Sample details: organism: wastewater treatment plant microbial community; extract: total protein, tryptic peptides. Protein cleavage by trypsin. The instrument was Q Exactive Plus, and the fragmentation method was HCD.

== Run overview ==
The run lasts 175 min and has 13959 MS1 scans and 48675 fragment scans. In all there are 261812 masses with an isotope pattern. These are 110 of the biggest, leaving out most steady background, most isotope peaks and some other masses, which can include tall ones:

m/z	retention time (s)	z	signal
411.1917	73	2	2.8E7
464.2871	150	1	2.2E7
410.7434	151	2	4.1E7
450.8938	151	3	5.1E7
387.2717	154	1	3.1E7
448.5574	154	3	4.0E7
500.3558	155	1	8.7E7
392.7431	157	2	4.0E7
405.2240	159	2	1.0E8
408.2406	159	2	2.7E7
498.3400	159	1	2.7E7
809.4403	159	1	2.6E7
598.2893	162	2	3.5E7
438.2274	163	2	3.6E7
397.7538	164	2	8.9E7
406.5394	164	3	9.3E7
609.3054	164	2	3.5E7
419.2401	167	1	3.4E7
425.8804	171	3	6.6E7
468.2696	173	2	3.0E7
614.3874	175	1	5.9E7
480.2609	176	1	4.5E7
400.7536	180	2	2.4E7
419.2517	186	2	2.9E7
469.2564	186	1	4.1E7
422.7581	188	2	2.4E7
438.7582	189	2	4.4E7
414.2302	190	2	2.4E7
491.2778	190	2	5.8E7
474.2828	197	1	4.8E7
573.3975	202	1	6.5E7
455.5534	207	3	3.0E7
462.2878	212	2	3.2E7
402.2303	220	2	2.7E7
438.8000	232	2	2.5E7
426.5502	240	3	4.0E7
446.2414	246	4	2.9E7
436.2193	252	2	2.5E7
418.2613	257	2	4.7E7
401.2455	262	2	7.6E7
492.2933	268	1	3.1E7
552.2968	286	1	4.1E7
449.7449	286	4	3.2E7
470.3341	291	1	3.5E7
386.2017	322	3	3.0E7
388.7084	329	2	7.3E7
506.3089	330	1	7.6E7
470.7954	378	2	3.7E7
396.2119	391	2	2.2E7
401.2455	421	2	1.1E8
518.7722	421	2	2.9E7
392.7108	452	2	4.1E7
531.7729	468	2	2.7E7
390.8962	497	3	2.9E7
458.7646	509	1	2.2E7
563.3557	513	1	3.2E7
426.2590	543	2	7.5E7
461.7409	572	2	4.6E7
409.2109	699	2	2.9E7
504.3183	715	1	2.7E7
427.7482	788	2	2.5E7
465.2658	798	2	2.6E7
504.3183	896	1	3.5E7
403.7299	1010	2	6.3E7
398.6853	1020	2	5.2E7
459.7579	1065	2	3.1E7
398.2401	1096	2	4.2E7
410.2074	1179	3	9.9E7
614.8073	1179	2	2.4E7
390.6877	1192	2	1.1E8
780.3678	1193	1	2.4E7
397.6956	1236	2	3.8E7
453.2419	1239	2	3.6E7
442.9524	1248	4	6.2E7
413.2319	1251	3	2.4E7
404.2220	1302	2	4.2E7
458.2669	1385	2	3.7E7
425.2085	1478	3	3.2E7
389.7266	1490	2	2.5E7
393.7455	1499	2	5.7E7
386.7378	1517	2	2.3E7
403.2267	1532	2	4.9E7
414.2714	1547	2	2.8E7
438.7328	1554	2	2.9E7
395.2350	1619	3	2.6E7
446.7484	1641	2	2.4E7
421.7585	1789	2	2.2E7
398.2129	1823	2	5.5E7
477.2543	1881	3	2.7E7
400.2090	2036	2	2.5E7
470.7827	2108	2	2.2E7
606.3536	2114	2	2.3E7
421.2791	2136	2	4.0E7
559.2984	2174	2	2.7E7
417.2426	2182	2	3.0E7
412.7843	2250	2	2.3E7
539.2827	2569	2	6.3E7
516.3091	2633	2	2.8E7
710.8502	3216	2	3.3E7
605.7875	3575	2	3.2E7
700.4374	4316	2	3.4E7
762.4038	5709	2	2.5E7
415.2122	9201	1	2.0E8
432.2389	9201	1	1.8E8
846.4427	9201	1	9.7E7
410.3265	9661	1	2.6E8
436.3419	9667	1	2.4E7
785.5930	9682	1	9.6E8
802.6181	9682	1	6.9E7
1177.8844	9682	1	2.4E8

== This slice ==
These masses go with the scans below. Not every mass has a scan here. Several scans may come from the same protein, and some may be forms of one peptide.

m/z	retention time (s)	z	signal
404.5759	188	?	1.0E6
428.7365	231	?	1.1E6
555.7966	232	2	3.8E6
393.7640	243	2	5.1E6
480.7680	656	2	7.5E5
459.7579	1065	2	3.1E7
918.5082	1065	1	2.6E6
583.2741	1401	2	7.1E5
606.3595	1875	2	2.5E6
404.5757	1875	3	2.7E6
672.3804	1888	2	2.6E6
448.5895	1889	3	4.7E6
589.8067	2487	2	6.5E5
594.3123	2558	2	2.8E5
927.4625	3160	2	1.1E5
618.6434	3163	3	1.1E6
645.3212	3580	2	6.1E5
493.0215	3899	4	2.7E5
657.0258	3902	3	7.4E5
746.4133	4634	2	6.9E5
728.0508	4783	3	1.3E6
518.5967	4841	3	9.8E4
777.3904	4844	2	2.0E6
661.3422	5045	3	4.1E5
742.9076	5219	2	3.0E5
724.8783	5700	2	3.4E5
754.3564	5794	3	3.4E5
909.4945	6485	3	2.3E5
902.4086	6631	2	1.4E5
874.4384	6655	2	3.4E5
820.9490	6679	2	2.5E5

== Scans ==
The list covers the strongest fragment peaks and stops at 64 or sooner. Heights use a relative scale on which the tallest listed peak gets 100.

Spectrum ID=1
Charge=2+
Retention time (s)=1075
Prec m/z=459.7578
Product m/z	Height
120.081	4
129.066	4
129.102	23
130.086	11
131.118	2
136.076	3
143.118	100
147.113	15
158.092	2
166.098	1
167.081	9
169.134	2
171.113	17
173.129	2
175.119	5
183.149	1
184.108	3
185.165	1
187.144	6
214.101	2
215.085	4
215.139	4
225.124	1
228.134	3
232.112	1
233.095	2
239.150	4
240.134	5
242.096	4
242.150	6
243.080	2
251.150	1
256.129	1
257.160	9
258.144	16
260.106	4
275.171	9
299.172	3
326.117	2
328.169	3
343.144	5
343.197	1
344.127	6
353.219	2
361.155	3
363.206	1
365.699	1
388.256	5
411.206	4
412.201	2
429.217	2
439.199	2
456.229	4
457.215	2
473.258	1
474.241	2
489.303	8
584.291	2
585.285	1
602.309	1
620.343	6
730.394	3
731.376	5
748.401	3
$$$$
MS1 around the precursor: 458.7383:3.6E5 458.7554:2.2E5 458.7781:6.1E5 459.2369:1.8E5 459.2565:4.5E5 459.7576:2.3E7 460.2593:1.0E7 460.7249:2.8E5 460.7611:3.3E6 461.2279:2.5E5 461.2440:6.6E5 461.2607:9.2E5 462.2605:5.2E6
Assignment: AVQMTLQK
Est. probability: 0.99
Labelled peaks: {"y_1-H2O+": 129.102, "y_1-NH3+": 130.086, "a_2+": 143.118, "y_1+": 147.113, "b_2+": 171.113, "int. TL-CO": 187.144, "int. MT-H2O": 215.085, "int. TL": 215.139, "int. VQ": 228.134, "int. QM-CO": 232.112, "int. MT": 233.095, "int. LQ": 242.150, "y_2-H2O+": 257.160, "y_2-NH3+": 258.144, "int. QM": 260.106, "y_2+": 275.171, "b_3+": 299.172, "int. QMT-H2O": 343.144, "int. TLQ": 343.197, "int. QMT": 361.155, "y_6-H2O++": 365.699, "y_3+": 388.256, "b_4-H2O+": 412.201, "int. QMTL": 474.241, "y_4+": 489.303, "y_5+": 620.343, "y_6-H2O+": 730.394, "y_6-NH3+": 731.376, "y_6+": 748.401}

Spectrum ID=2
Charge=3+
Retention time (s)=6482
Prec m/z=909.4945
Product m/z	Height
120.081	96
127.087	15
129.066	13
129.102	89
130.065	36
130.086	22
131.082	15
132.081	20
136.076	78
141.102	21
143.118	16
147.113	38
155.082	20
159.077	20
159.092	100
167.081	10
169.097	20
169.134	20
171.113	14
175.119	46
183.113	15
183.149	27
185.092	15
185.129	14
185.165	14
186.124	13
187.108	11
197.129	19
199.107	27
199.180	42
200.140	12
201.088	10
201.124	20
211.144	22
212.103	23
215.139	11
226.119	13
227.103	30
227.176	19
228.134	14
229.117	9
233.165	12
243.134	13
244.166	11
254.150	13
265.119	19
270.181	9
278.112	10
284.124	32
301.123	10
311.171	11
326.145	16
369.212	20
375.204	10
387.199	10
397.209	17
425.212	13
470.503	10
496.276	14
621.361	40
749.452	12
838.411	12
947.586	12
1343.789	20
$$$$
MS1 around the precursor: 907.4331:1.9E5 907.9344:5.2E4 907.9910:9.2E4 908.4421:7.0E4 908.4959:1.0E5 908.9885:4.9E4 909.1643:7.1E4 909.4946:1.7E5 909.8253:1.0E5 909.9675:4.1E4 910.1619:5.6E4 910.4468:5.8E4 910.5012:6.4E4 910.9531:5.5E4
Assignment: SAPGGNVDALNWVTPEGIVVKPLYTK as its M+1 isotope
Est. probability: 0.60
Labelled peaks: {"y_1-H2O+": 129.102, "y_1-NH3+": 130.086, "a_2+": 131.082, "imm Y": 136.076, "y_1+": 147.113, "b_2+": 159.077, "imm W": 159.092, "int. PGG": 212.103, "int. APG": 226.119, "a_3+": 228.134, "int. GIV": 270.181, "int. PEG": 284.124, "int. PGGN": 326.145, "int. WVT": 387.199, "int. PEGI": 397.209, "int. PGGNV": 425.212, "int. PEGIV": 496.276, "y_5+": 621.361, "y_6+": 749.452, "y_8+": 947.586, "y_12+": 1343.789}

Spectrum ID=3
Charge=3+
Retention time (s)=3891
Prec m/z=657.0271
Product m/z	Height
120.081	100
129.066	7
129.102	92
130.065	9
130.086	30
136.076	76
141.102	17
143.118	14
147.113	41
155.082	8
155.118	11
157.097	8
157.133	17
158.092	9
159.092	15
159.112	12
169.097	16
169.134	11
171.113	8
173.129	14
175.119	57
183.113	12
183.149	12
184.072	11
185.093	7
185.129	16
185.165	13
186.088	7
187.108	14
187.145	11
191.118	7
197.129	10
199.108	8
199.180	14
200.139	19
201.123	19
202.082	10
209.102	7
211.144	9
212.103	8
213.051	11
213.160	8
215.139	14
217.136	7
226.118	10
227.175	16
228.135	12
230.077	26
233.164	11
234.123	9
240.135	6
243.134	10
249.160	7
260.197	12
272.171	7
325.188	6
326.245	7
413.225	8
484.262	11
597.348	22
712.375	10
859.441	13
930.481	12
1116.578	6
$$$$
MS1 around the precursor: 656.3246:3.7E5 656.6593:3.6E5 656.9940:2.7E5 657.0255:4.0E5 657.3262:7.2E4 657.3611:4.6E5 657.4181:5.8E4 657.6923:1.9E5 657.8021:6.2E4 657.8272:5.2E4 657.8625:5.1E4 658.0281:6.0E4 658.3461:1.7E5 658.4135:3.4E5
Assignment: KALAAGGQGVSVAFDLATHR
Est. probability: 0.90
Labelled peaks: {"imm F": 120.081, "y_1-NH3+": 158.092, "y_1+": 175.119, "b_2-NH3+": 183.113, "int. AGG": 186.088, "b_2+": 200.139, "y_4-NH3++": 234.123, "y_3+": 413.225, "y_4+": 484.262, "y_5+": 597.348, "y_6+": 712.375, "y_7+": 859.441, "y_8+": 930.481, "y_10+": 1116.578}

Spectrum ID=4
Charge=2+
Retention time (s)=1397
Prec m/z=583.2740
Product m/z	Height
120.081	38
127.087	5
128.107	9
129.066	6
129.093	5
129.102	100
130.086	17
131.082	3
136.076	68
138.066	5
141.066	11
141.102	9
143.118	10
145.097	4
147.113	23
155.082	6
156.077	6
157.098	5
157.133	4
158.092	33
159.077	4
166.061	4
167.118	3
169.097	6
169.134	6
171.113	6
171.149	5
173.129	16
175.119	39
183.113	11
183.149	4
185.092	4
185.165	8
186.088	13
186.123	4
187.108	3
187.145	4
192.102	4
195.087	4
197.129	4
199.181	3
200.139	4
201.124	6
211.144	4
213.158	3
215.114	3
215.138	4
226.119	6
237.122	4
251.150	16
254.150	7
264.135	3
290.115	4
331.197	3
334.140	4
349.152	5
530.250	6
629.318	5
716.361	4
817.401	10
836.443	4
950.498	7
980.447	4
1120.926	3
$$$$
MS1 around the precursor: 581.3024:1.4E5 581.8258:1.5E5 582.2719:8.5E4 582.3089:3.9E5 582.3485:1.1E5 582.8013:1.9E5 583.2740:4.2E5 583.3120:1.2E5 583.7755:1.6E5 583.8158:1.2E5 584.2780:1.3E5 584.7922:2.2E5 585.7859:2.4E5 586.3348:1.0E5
Assignment: NAYTSVMSHR
Est. probability: 0.75
Labelled peaks: {"imm Y": 136.076, "a_2+": 158.092, "y_1+": 175.119, "b_2+": 186.088, "b_3+": 349.152, "y_4+": 530.250, "y_5+": 629.318, "y_6+": 716.361, "y_7+": 817.401, "y_8+": 980.447}

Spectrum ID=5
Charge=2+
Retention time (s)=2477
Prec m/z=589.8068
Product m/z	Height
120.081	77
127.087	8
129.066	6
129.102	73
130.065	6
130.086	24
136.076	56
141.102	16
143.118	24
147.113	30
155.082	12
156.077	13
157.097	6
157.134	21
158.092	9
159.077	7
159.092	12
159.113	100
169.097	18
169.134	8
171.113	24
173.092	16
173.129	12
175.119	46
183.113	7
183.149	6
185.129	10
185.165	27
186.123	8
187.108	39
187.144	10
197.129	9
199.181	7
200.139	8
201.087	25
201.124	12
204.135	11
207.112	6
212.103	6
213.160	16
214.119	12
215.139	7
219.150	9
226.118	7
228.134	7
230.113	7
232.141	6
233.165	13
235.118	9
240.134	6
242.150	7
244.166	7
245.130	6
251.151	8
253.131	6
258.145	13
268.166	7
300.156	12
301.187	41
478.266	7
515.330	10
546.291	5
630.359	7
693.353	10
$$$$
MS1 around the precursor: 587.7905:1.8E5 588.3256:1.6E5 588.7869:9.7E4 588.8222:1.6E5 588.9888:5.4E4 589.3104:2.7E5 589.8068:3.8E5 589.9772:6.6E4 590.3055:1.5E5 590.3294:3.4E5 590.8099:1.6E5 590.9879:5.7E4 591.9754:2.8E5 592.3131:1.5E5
Assignment: SVAEVFTGSPGK
Est. probability: 0.99
Labelled peaks: {"imm F": 120.081, "y_1-H2O+": 129.102, "y_1-NH3+": 130.086, "y_1+": 147.113, "a_2+": 159.113, "b_2-H2O+": 169.097, "y_2-H2O+": 186.123, "b_2+": 187.108, "y_2+": 204.135, "b_3-H2O+": 240.134, "b_3+": 258.145, "int. VAE": 300.156, "y_3+": 301.187, "y_6+": 546.291, "y_7+": 693.353}

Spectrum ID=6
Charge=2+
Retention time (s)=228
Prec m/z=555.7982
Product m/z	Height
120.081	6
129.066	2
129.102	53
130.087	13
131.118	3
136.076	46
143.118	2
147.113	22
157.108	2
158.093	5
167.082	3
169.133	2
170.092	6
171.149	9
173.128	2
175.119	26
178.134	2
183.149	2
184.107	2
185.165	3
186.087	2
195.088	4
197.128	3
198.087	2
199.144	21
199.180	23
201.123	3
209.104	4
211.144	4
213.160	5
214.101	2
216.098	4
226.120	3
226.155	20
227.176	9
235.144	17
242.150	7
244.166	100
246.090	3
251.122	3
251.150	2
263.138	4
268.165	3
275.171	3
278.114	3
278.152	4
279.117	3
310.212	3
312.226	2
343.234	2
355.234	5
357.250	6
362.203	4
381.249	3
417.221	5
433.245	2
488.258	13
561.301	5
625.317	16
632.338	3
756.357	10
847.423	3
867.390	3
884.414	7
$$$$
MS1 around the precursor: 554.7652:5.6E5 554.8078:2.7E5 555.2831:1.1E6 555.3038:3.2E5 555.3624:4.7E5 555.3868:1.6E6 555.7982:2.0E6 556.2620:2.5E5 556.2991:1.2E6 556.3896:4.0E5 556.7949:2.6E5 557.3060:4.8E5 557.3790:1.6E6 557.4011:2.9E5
Assignment: LLQMHANQR
Est. probability: 0.50
Not ruled out: ILQMHANQR - 0.50
The I/L forms fit the peaks equally well.
Labelled peaks, assuming the first: {"y_1-H2O+": 157.108, "y_1-NH3+": 158.093, "y_1+": 175.119, "a_2+": 199.180, "b_2+": 227.176, "b_3+": 355.234, "y_3+": 417.221, "y_4+": 488.258, "y_5+": 625.317, "y_6+": 756.357, "y_7-NH3+": 867.390, "y_7+": 884.414}

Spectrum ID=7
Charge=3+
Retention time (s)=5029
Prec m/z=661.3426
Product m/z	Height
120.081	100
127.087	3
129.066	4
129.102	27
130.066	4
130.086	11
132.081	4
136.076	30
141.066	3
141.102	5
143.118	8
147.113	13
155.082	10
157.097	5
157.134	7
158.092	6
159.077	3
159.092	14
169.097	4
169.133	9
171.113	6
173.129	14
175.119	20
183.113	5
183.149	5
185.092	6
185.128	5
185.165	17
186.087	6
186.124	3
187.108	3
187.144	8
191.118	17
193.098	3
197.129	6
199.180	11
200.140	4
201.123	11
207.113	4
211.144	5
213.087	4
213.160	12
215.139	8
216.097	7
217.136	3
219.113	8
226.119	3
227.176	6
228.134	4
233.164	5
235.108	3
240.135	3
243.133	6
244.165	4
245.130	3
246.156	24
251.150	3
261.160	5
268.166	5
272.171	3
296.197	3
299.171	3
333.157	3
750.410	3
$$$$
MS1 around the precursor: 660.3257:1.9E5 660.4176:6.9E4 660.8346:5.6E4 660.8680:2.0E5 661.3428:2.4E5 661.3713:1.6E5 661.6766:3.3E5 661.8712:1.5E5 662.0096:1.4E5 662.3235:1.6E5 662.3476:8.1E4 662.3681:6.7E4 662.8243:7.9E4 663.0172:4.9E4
Assignment: FANALELHEQLANLGDAR
Est. probability: 0.60
Labelled peaks: {"imm F": 120.081, "y_1-NH3+": 158.092, "y_1+": 175.119, "a_2+": 191.118, "b_2+": 219.113, "y_2+": 246.156, "int. NAL": 299.171, "b_3+": 333.157}

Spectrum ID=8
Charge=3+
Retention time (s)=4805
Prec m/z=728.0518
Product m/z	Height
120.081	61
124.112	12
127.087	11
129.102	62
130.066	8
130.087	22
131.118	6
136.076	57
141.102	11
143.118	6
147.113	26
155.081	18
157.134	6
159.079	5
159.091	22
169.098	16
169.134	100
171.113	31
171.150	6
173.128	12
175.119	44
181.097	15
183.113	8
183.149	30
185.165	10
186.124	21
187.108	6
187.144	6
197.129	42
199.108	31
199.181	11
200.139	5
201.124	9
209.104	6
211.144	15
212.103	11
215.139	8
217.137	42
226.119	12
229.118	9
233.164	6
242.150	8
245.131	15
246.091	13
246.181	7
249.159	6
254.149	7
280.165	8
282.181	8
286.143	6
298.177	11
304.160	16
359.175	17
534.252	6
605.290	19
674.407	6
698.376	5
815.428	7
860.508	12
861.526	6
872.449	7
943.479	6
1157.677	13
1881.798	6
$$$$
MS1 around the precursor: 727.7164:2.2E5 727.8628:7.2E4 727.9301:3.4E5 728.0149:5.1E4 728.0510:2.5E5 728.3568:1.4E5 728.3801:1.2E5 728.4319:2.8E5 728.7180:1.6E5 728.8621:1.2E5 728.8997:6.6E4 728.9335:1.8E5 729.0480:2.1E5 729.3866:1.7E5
Assignment: IMNVLGRPIDEAGPIATEER as its M+1 isotope
Est. probability: 0.90
Labelled peaks: {"y_1+": 175.119, "a_2+": 217.137, "b_2+": 245.131, "y_2+": 304.160, "b_3+": 359.175, "y_4+": 534.252, "y_5+": 605.290, "y_7+": 815.428, "y_8+": 872.449, "y_9+": 943.479}

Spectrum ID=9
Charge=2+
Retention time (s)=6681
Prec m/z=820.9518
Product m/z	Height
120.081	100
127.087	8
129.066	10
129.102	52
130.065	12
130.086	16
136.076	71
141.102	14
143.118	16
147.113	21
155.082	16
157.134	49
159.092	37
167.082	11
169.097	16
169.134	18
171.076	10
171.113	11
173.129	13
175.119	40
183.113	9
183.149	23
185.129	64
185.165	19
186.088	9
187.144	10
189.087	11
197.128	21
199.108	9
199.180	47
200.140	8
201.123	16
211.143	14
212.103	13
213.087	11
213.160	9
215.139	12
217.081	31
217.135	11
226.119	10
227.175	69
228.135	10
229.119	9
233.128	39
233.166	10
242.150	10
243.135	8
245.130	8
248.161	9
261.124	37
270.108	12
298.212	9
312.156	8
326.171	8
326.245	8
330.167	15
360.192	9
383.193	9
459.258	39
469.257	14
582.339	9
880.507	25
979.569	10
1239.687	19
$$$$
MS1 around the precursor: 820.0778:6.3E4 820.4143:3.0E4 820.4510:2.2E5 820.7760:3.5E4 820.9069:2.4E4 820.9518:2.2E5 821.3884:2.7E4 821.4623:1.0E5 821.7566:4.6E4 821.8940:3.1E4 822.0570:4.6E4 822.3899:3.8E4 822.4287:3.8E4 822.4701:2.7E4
Assignment: IATDPYVGQLIFFR as its M+1 isotope
Est. probability: 0.99
Labelled peaks: {"imm F": 120.081, "imm Y": 136.076, "a_2+": 157.134, "y_1+": 175.119, "b_2+": 185.129, "int. PYV": 360.192, "b_4-H2O+": 383.193, "y_3+": 469.257, "y_4+": 582.339, "y_7+": 880.507, "y_8+": 979.569, "y_10+": 1239.687}

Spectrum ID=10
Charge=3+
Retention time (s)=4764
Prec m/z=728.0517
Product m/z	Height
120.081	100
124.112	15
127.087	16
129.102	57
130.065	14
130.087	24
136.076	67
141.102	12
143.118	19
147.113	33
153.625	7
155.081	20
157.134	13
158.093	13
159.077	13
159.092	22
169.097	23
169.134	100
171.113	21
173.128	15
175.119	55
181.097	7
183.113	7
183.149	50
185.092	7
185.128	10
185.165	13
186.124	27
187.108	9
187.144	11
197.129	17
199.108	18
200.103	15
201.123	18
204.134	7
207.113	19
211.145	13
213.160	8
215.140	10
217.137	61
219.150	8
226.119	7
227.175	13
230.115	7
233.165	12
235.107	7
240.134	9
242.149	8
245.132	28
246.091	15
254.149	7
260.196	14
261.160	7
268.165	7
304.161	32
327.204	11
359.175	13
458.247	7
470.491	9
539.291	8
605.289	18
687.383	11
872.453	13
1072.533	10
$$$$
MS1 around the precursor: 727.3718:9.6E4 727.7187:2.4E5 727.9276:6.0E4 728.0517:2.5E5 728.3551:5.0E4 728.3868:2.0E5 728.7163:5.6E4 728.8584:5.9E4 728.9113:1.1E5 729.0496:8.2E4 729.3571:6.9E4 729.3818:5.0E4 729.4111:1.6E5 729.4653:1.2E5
Assignment: IMNVLGRPIDEAGPIATEER as its M+1 isotope
Est. probability: 0.85
Labelled peaks: {"y_1-NH3+": 158.093, "y_1+": 175.119, "a_2+": 217.137, "b_2+": 245.132, "y_2+": 304.161, "b_3+": 359.175, "b_4+": 458.247, "y_5+": 605.289, "y_8+": 872.453, "y_10+": 1072.533}

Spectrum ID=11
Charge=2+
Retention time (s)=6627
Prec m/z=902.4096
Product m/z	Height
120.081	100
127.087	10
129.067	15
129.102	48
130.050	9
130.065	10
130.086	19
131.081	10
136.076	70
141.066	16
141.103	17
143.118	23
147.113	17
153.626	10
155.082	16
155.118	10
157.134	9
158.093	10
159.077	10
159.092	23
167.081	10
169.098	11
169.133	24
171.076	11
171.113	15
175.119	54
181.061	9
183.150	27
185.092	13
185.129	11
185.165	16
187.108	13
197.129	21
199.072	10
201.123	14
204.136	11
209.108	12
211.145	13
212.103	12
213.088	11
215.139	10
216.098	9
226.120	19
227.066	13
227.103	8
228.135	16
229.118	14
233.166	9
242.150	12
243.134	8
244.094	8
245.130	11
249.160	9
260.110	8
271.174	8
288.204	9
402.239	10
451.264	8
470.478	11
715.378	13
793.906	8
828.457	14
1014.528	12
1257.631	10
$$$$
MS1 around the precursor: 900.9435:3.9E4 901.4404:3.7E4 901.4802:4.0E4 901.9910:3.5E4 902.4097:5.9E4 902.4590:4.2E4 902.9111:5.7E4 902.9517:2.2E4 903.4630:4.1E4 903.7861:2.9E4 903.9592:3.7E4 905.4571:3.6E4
Assignment: ASEDGSGADWLYTYLR
Est. probability: 0.99
Labelled peaks: {"a_2+": 131.081, "imm Y": 136.076, "b_2-H2O+": 141.066, "y_1-NH3+": 158.093, "b_2+": 159.077, "imm W": 159.092, "y_1+": 175.119, "int. SGA": 216.098, "int. GAD": 244.094, "y_2-NH3+": 271.174, "y_2+": 288.204, "y_3+": 451.264, "y_5+": 715.378, "y_6+": 828.457, "y_7+": 1014.528, "y_10+": 1257.631}

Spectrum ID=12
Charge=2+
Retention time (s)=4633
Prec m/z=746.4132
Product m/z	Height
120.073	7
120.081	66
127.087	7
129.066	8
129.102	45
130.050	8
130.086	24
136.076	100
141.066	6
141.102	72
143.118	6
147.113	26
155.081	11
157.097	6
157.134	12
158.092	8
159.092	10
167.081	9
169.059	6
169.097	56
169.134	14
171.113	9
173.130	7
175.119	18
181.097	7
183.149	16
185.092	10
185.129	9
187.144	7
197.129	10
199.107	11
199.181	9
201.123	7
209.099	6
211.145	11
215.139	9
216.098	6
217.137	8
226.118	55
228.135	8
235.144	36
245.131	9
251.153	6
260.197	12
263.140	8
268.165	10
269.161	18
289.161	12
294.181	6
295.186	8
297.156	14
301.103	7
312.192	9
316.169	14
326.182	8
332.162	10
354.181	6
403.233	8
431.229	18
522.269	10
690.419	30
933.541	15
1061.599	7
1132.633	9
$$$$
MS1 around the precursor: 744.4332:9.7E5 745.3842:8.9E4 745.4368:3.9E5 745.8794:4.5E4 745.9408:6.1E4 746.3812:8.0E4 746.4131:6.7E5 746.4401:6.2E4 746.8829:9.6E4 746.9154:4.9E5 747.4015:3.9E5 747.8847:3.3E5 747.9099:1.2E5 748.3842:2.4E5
Assignment: YVPAGAGSVPSFVIK
Est. probability: 0.99
Labelled peaks: {"imm F": 120.081, "y_1-H2O+": 129.102, "y_1-NH3+": 130.086, "imm Y": 136.076, "y_1+": 147.113, "int. AGS": 216.098, "int. PAG": 226.118, "a_2+": 235.144, "b_2-H2O+": 245.131, "y_2+": 260.197, "b_2+": 263.140, "int. VPA": 268.165, "int. PAGA": 297.156, "int. PSF": 332.162, "int. PAGAG": 354.181, "a_4+": 403.233, "b_4+": 431.229, "y_6+": 690.419, "y_9+": 933.541, "y_11+": 1061.599, "y_12+": 1132.633}

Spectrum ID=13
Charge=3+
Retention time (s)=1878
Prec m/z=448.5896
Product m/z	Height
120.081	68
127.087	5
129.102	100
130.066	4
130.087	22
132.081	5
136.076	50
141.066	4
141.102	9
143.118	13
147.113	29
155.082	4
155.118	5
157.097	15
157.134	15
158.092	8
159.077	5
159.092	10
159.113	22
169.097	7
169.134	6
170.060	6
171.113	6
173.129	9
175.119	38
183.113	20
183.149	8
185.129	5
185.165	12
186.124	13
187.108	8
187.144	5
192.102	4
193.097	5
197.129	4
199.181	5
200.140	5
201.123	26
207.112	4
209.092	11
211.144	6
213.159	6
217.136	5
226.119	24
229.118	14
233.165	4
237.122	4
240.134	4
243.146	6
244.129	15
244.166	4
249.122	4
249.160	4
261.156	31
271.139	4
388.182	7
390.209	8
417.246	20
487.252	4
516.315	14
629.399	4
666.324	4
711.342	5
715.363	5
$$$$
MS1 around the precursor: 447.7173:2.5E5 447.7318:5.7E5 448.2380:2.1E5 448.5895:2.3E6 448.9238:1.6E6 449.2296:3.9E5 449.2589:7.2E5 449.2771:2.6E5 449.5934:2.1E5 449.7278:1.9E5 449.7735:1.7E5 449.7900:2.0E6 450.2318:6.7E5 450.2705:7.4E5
Assignment: IDSGKDVIVGVNK
Est. probability: 0.99
Labelled peaks: {"y_1-H2O+": 129.102, "y_1-NH3+": 130.087, "y_1+": 147.113, "a_2+": 201.123, "b_2+": 229.118, "y_2-H2O+": 243.146, "y_2-NH3+": 244.129, "y_2+": 261.156, "int. GVN": 271.139, "int. DSGK": 388.182, "y_4+": 417.246, "y_5+": 516.315, "y_6+": 629.399, "b_7+": 715.363}

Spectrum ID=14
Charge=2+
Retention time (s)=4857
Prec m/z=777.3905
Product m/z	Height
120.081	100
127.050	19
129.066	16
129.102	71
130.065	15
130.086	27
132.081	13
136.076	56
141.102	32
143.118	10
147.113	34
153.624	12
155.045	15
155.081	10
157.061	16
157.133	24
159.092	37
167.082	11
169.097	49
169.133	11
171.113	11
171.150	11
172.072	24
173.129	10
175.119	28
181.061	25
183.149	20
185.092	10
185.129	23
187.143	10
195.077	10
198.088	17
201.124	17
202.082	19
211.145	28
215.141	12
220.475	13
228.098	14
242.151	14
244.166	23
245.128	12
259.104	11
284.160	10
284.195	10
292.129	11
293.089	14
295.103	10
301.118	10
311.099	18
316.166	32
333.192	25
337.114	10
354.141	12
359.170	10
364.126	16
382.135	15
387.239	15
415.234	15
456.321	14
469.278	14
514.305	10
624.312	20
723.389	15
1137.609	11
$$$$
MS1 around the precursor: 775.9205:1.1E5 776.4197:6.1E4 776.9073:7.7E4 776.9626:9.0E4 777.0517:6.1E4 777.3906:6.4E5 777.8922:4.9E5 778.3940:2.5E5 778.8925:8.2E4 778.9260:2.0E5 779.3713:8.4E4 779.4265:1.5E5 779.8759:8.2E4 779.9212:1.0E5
Assignment: GNSSAPAFVVYQWK
Est. probability: 0.99
Labelled peaks: {"imm F": 120.081, "y_1-H2O+": 129.102, "y_1-NH3+": 130.086, "imm Y": 136.076, "y_1+": 147.113, "b_2-NH3+": 155.045, "imm W": 159.092, "b_2+": 172.072, "b_3+": 259.104, "y_2-NH3+": 316.166, "y_2+": 333.192, "int. PAFV": 415.234, "int. PAFVV": 514.305, "y_4+": 624.312, "y_5+": 723.389, "y_9+": 1137.609}

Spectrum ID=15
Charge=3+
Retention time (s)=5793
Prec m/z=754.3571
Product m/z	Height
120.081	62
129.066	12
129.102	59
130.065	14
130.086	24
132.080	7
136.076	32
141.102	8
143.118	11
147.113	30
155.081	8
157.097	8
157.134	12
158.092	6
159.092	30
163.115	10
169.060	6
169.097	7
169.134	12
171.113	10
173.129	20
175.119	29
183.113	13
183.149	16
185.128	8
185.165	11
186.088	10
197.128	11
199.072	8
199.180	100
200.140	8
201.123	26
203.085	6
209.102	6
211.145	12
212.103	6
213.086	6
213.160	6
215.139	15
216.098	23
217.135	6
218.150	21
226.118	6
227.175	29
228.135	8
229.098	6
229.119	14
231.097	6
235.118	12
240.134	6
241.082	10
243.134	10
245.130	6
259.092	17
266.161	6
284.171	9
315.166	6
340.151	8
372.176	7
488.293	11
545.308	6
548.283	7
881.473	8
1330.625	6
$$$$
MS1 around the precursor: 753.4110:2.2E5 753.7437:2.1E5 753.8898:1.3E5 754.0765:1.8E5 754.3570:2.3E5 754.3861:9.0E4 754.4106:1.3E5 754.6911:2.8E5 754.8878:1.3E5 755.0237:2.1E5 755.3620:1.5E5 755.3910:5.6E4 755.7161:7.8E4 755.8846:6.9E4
Assignment: IIEEVESMGGMTHAVESGWAK
Est. probability: 0.70
Not ruled out: IIEEVEAM(+15.99)GGMTHAVESGWAK - 0.15
More than one peptide fits the precursor and some of the fragments.
Labelled peaks, assuming the first: {"y_1-H2O+": 129.102, "y_1-NH3+": 130.086, "y_1+": 147.113, "imm W": 159.092, "a_2+": 199.180, "y_2-H2O+": 200.140, "y_2-NH3+": 201.123, "y_2+": 218.150, "b_2+": 227.175, "int. IEE": 372.176, "y_5+": 548.283, "y_13+": 1330.625}

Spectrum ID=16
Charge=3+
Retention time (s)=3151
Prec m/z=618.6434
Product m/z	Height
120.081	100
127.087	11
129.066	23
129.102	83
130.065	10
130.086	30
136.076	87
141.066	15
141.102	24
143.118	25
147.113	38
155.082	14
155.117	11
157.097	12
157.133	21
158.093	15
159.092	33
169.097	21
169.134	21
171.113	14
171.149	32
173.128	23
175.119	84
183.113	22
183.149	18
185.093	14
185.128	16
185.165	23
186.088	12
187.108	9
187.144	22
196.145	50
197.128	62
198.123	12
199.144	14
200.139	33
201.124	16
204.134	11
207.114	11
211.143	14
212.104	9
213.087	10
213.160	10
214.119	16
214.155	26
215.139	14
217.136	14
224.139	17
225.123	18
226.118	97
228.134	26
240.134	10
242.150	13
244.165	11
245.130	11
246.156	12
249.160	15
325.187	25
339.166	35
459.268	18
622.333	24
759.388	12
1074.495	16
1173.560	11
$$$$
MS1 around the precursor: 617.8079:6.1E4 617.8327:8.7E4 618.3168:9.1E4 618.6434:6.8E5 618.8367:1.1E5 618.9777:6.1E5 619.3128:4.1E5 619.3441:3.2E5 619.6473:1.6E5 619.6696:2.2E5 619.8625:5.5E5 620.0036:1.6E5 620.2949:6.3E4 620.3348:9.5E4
Assignment: QLDPQVVGEEHYNVAR
Est. probability: 0.99
Labelled peaks: {"imm Y": 136.076, "y_1-NH3+": 158.093, "y_1+": 175.119, "a_2+": 214.155, "b_2-H2O+": 224.139, "b_2-NH3+": 225.123, "b_2+": 242.150, "y_2+": 246.156, "int. PQV": 325.187, "b_3-H2O+": 339.166, "y_4+": 459.268, "y_5+": 622.333, "y_6+": 759.388, "y_9+": 1074.495, "y_10+": 1173.560}

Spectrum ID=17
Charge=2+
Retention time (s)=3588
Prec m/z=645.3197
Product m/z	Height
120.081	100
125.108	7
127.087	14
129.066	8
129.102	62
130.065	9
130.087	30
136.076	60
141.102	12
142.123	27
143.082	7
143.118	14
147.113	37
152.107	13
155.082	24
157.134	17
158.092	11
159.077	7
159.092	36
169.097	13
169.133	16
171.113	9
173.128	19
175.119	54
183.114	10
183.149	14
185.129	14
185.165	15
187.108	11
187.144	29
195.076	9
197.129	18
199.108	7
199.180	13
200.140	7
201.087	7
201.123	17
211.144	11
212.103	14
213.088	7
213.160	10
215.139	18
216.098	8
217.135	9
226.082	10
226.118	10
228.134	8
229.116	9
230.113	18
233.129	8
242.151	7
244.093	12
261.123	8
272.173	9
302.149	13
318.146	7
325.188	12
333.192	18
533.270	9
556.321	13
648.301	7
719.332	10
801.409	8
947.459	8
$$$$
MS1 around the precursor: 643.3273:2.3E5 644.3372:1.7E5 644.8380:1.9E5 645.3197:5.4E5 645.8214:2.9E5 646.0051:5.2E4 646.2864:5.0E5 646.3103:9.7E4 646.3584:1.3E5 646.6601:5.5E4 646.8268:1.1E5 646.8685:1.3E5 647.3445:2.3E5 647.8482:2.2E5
Assignment: LTQDLADEAWK
Est. probability: 0.90
Labelled peaks: {"y_1-H2O+": 129.102, "y_1-NH3+": 130.087, "y_1+": 147.113, "imm W": 159.092, "a_2+": 187.144, "b_2-H2O+": 197.129, "b_2+": 215.139, "b_3-H2O+": 325.188, "y_2+": 333.192, "y_4+": 533.270, "y_5+": 648.301, "y_6+": 719.332, "y_8+": 947.459}

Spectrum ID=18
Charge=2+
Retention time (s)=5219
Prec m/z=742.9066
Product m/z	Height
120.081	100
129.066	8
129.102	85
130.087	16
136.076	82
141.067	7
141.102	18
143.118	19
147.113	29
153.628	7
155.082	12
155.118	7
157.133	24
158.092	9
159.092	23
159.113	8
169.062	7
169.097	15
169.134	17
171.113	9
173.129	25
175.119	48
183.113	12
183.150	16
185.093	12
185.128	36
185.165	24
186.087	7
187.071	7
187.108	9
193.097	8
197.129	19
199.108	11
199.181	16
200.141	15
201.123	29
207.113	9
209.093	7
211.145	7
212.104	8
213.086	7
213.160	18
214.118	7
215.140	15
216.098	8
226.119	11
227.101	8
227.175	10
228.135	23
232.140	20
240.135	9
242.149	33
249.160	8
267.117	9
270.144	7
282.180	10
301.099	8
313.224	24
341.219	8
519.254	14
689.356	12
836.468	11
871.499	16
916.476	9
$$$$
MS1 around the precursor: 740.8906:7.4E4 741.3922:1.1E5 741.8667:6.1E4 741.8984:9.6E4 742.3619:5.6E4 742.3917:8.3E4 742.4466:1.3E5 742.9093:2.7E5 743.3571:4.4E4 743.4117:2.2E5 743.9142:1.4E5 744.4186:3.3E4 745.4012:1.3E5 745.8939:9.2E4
Assignment: LAGVLDNLGISAEGR
Est. probability: 0.99
Labelled peaks: {"a_2+": 157.133, "y_1-NH3+": 158.092, "y_1+": 175.119, "b_2+": 185.128, "y_2+": 232.140, "b_3+": 242.149, "a_4+": 313.224, "b_4+": 341.219, "y_5+": 519.254, "y_7+": 689.356, "y_9+": 916.476}

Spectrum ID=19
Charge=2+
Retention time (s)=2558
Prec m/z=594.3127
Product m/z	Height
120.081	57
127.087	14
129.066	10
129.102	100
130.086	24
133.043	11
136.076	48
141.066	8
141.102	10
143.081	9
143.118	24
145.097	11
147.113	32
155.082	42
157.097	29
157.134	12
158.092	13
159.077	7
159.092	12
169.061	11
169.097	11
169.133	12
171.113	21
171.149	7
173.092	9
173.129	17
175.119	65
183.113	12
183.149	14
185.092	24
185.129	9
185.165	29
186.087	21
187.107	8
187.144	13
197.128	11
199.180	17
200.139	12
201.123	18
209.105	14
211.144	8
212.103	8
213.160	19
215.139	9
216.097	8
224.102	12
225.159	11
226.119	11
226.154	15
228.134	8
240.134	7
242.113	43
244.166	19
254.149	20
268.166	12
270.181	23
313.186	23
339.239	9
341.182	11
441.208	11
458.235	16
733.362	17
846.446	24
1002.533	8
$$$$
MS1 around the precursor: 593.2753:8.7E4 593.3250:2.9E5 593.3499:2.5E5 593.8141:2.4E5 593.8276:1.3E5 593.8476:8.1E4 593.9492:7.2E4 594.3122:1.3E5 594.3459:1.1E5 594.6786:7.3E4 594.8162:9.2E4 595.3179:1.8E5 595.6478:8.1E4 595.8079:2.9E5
Assignment: SPGVIFQPGER as its M+1 isotope
Est. probability: 0.90
Labelled peaks: {"imm F": 120.081, "a_2+": 157.097, "y_1-NH3+": 158.092, "y_1+": 175.119, "b_2+": 185.092, "b_3-H2O+": 224.102, "b_3+": 242.113, "int. PGV": 254.149, "int. GVI": 270.181, "a_4+": 313.186, "b_4+": 341.182, "y_4-NH3+": 441.208, "y_4+": 458.235, "y_6+": 733.362, "y_7+": 846.446, "y_9+": 1002.533}

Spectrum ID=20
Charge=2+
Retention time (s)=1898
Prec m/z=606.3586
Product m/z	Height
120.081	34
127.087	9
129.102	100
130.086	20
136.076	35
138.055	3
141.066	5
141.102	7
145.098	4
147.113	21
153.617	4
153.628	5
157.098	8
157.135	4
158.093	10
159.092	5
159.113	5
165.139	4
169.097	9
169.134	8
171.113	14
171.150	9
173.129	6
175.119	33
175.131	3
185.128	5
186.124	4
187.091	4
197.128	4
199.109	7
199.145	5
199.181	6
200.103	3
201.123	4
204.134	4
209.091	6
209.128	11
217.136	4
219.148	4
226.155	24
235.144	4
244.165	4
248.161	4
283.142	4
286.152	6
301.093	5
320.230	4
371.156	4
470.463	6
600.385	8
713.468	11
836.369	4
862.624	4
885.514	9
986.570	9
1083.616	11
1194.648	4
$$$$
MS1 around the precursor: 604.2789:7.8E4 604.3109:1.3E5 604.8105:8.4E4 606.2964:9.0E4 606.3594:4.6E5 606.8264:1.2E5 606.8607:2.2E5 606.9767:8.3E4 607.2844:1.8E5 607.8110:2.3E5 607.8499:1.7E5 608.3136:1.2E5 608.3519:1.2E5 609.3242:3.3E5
Assignment: KPTGDILAIQR
Est. probability: 0.99
Labelled peaks: {"y_1-NH3+": 158.093, "y_1+": 175.119, "b_2-NH3+": 209.128, "b_2+": 226.155, "y_2-NH3+": 286.152, "int. PTGD": 371.156, "y_5+": 600.385, "y_6+": 713.468, "y_8+": 885.514, "y_9+": 986.570, "y_10+": 1083.616}

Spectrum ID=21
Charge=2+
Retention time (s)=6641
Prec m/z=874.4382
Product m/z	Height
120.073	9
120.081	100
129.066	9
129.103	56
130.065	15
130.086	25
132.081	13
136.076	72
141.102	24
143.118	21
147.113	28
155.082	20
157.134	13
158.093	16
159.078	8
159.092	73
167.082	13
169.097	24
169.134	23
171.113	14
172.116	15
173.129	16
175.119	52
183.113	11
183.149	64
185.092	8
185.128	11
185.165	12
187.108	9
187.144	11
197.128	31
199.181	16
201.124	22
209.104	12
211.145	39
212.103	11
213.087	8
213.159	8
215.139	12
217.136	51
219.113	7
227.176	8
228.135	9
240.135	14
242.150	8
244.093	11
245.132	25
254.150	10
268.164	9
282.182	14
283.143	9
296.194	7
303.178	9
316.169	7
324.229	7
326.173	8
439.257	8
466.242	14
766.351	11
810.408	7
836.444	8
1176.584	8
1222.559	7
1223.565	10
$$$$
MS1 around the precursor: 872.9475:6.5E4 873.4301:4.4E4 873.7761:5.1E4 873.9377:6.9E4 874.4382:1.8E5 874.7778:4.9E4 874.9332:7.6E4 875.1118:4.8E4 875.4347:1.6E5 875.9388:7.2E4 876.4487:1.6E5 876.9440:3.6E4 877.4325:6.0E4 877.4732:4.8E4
Assignment: MIAPILDDIANDYAGR
Est. probability: 0.45
Not ruled out: MIAPLLDDIANDYAGR - 0.45
The I/L forms fit the peaks equally well.
Labelled peaks, assuming the first: {"imm Y": 136.076, "y_1-NH3+": 158.093, "y_1+": 175.119, "a_2+": 217.136, "b_2+": 245.132, "int. IAP": 282.182, "y_3+": 303.178, "b_3+": 316.169, "int. PIL": 324.229, "int. PILD": 439.257, "y_4+": 466.242, "y_7+": 766.351, "y_11+": 1222.559, "y_11+ isotope": 1223.565}

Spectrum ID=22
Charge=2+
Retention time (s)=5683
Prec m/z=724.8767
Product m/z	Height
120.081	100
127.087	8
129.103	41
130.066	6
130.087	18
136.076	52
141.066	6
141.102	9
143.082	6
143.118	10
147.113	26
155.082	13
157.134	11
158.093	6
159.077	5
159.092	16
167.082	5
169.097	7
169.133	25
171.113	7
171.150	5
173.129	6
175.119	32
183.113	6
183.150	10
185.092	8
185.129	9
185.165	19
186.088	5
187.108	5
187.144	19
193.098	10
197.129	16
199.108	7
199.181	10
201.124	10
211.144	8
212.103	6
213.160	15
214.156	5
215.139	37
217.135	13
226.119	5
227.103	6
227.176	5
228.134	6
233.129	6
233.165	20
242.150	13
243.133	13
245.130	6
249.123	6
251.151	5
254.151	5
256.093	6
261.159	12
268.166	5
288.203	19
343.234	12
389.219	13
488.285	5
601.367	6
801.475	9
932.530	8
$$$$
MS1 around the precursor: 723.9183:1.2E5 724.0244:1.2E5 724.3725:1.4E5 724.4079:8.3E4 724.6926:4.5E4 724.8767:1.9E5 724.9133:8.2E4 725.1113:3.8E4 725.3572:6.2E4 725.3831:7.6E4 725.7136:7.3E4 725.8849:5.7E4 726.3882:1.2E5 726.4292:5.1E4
Assignment: IEDSAMTVLAEIR as its M+1 isotope
Est. probability: 0.85
Labelled peaks: {"y_1-NH3+": 158.093, "y_1+": 175.119, "a_2+": 215.139, "b_2+": 243.133, "y_2+": 288.203, "y_4+": 488.285, "y_5+": 601.367, "y_7+": 801.475, "y_8+": 932.530}

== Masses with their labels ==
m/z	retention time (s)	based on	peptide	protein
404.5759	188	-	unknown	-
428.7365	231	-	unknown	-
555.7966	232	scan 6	LLQMHANQR (I or L uncertain)	fusA
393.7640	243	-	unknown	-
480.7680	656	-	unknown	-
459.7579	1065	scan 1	AVQMTLQK	atpD
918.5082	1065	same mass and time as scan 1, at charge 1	AVQMTLQK	atpD
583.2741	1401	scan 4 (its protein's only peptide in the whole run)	NAYTSVMSHR (uncertain)	eno, if the peptide is right (rests on one peptide)
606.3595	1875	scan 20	KPTGDILAIQR	Fructose-1,6-bisphosphate aldolase (A0A1H5SH23)
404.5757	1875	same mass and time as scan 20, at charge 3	KPTGDILAIQR	Fructose-1,6-bisphosphate aldolase (A0A1H5SH23)
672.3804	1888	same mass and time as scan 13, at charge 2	IDSGKDVIVGVNK	Methylmalonyl-CoA mutase (A0A5S4EMK9)
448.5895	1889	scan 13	IDSGKDVIVGVNK	Methylmalonyl-CoA mutase (A0A5S4EMK9)
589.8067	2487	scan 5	SVAEVFTGSPGK	atpD
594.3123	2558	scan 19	SPGVIFQPGER as its M+1 isotope	rpoB
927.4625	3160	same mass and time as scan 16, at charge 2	QLDPQVVGEEHYNVAR	atpD
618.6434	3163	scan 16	QLDPQVVGEEHYNVAR	atpD
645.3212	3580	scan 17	LTQDLADEAWK	a variant or close relative of Methylmalonyl-CoA mutase (A0A5S4EMK9)
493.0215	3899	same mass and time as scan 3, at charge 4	KALAAGGQGVSVAFDLATHR	Methylmalonyl-CoA mutase (A0A5S4EMK9)
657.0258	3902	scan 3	KALAAGGQGVSVAFDLATHR	Methylmalonyl-CoA mutase (A0A5S4EMK9)
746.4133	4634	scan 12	YVPAGAGSVPSFVIK	metY
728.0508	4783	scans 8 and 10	IMNVLGRPIDEAGPIATEER as its M+1 isotope	atpD
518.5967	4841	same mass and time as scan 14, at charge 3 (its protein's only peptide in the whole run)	GNSSAPAFVVYQWK	Leucine-, isoleucine-, valine-, threonine-, and alanine-binding protein (A0A080M2C1) (rests on one peptide)
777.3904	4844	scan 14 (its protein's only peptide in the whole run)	GNSSAPAFVVYQWK	Leucine-, isoleucine-, valine-, threonine-, and alanine-binding protein (A0A080M2C1) (rests on one peptide)
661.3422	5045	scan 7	FANALELHEQLANLGDAR (uncertain)	metY, if the peptide is right
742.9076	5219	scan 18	LAGVLDNLGISAEGR	Putative AMP-dependent synthetase and ligase (R4Z6Z3)
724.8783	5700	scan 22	IEDSAMTVLAEIR as its M+1 isotope	Methylmalonyl-CoA mutase (A0A5S4EMK9)
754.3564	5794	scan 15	IIEEVESMGGMTHAVESGWAK (uncertain)	-
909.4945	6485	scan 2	SAPGGNVDALNWVTPEGIVVKPLYTK as its M+1 isotope (uncertain)	Methylmalonyl-CoA mutase (A0A5S4EMK9), if the peptide is right
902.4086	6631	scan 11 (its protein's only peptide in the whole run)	ASEDGSGADWLYTYLR	petC (rests on one peptide)
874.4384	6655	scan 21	MIAPILDDIANDYAGR (I or L uncertain)	Thioredoxin (A0A6A7RWI1)
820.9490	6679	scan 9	IATDPYVGQLIFFR as its M+1 isotope	fusA

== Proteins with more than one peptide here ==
- Scans 1, 5, 8, 10 and 16: 4 peptides of ATP synthase subunit beta (atpD, A0A5S4ENN3, Candidatus Accumulibacter). These scans cover residues 94-113, 350-373 and 412-423 of its 466 residues.
- Scans 3, 13, 17 and 22: 4 peptides of Methylmalonyl-CoA mutase (ACCUM_4111, A0A5S4EMK9, Candidatus Accumulibacter) or of its close relatives. Scan 2 may belong here too.
- Scans 6 and 9: 2 peptides of Elongation factor G (fusA, A0A1H5UNX2, Nitrosomonas ureae). These scans cover residues 307-320 and 346-354 of its 681 residues.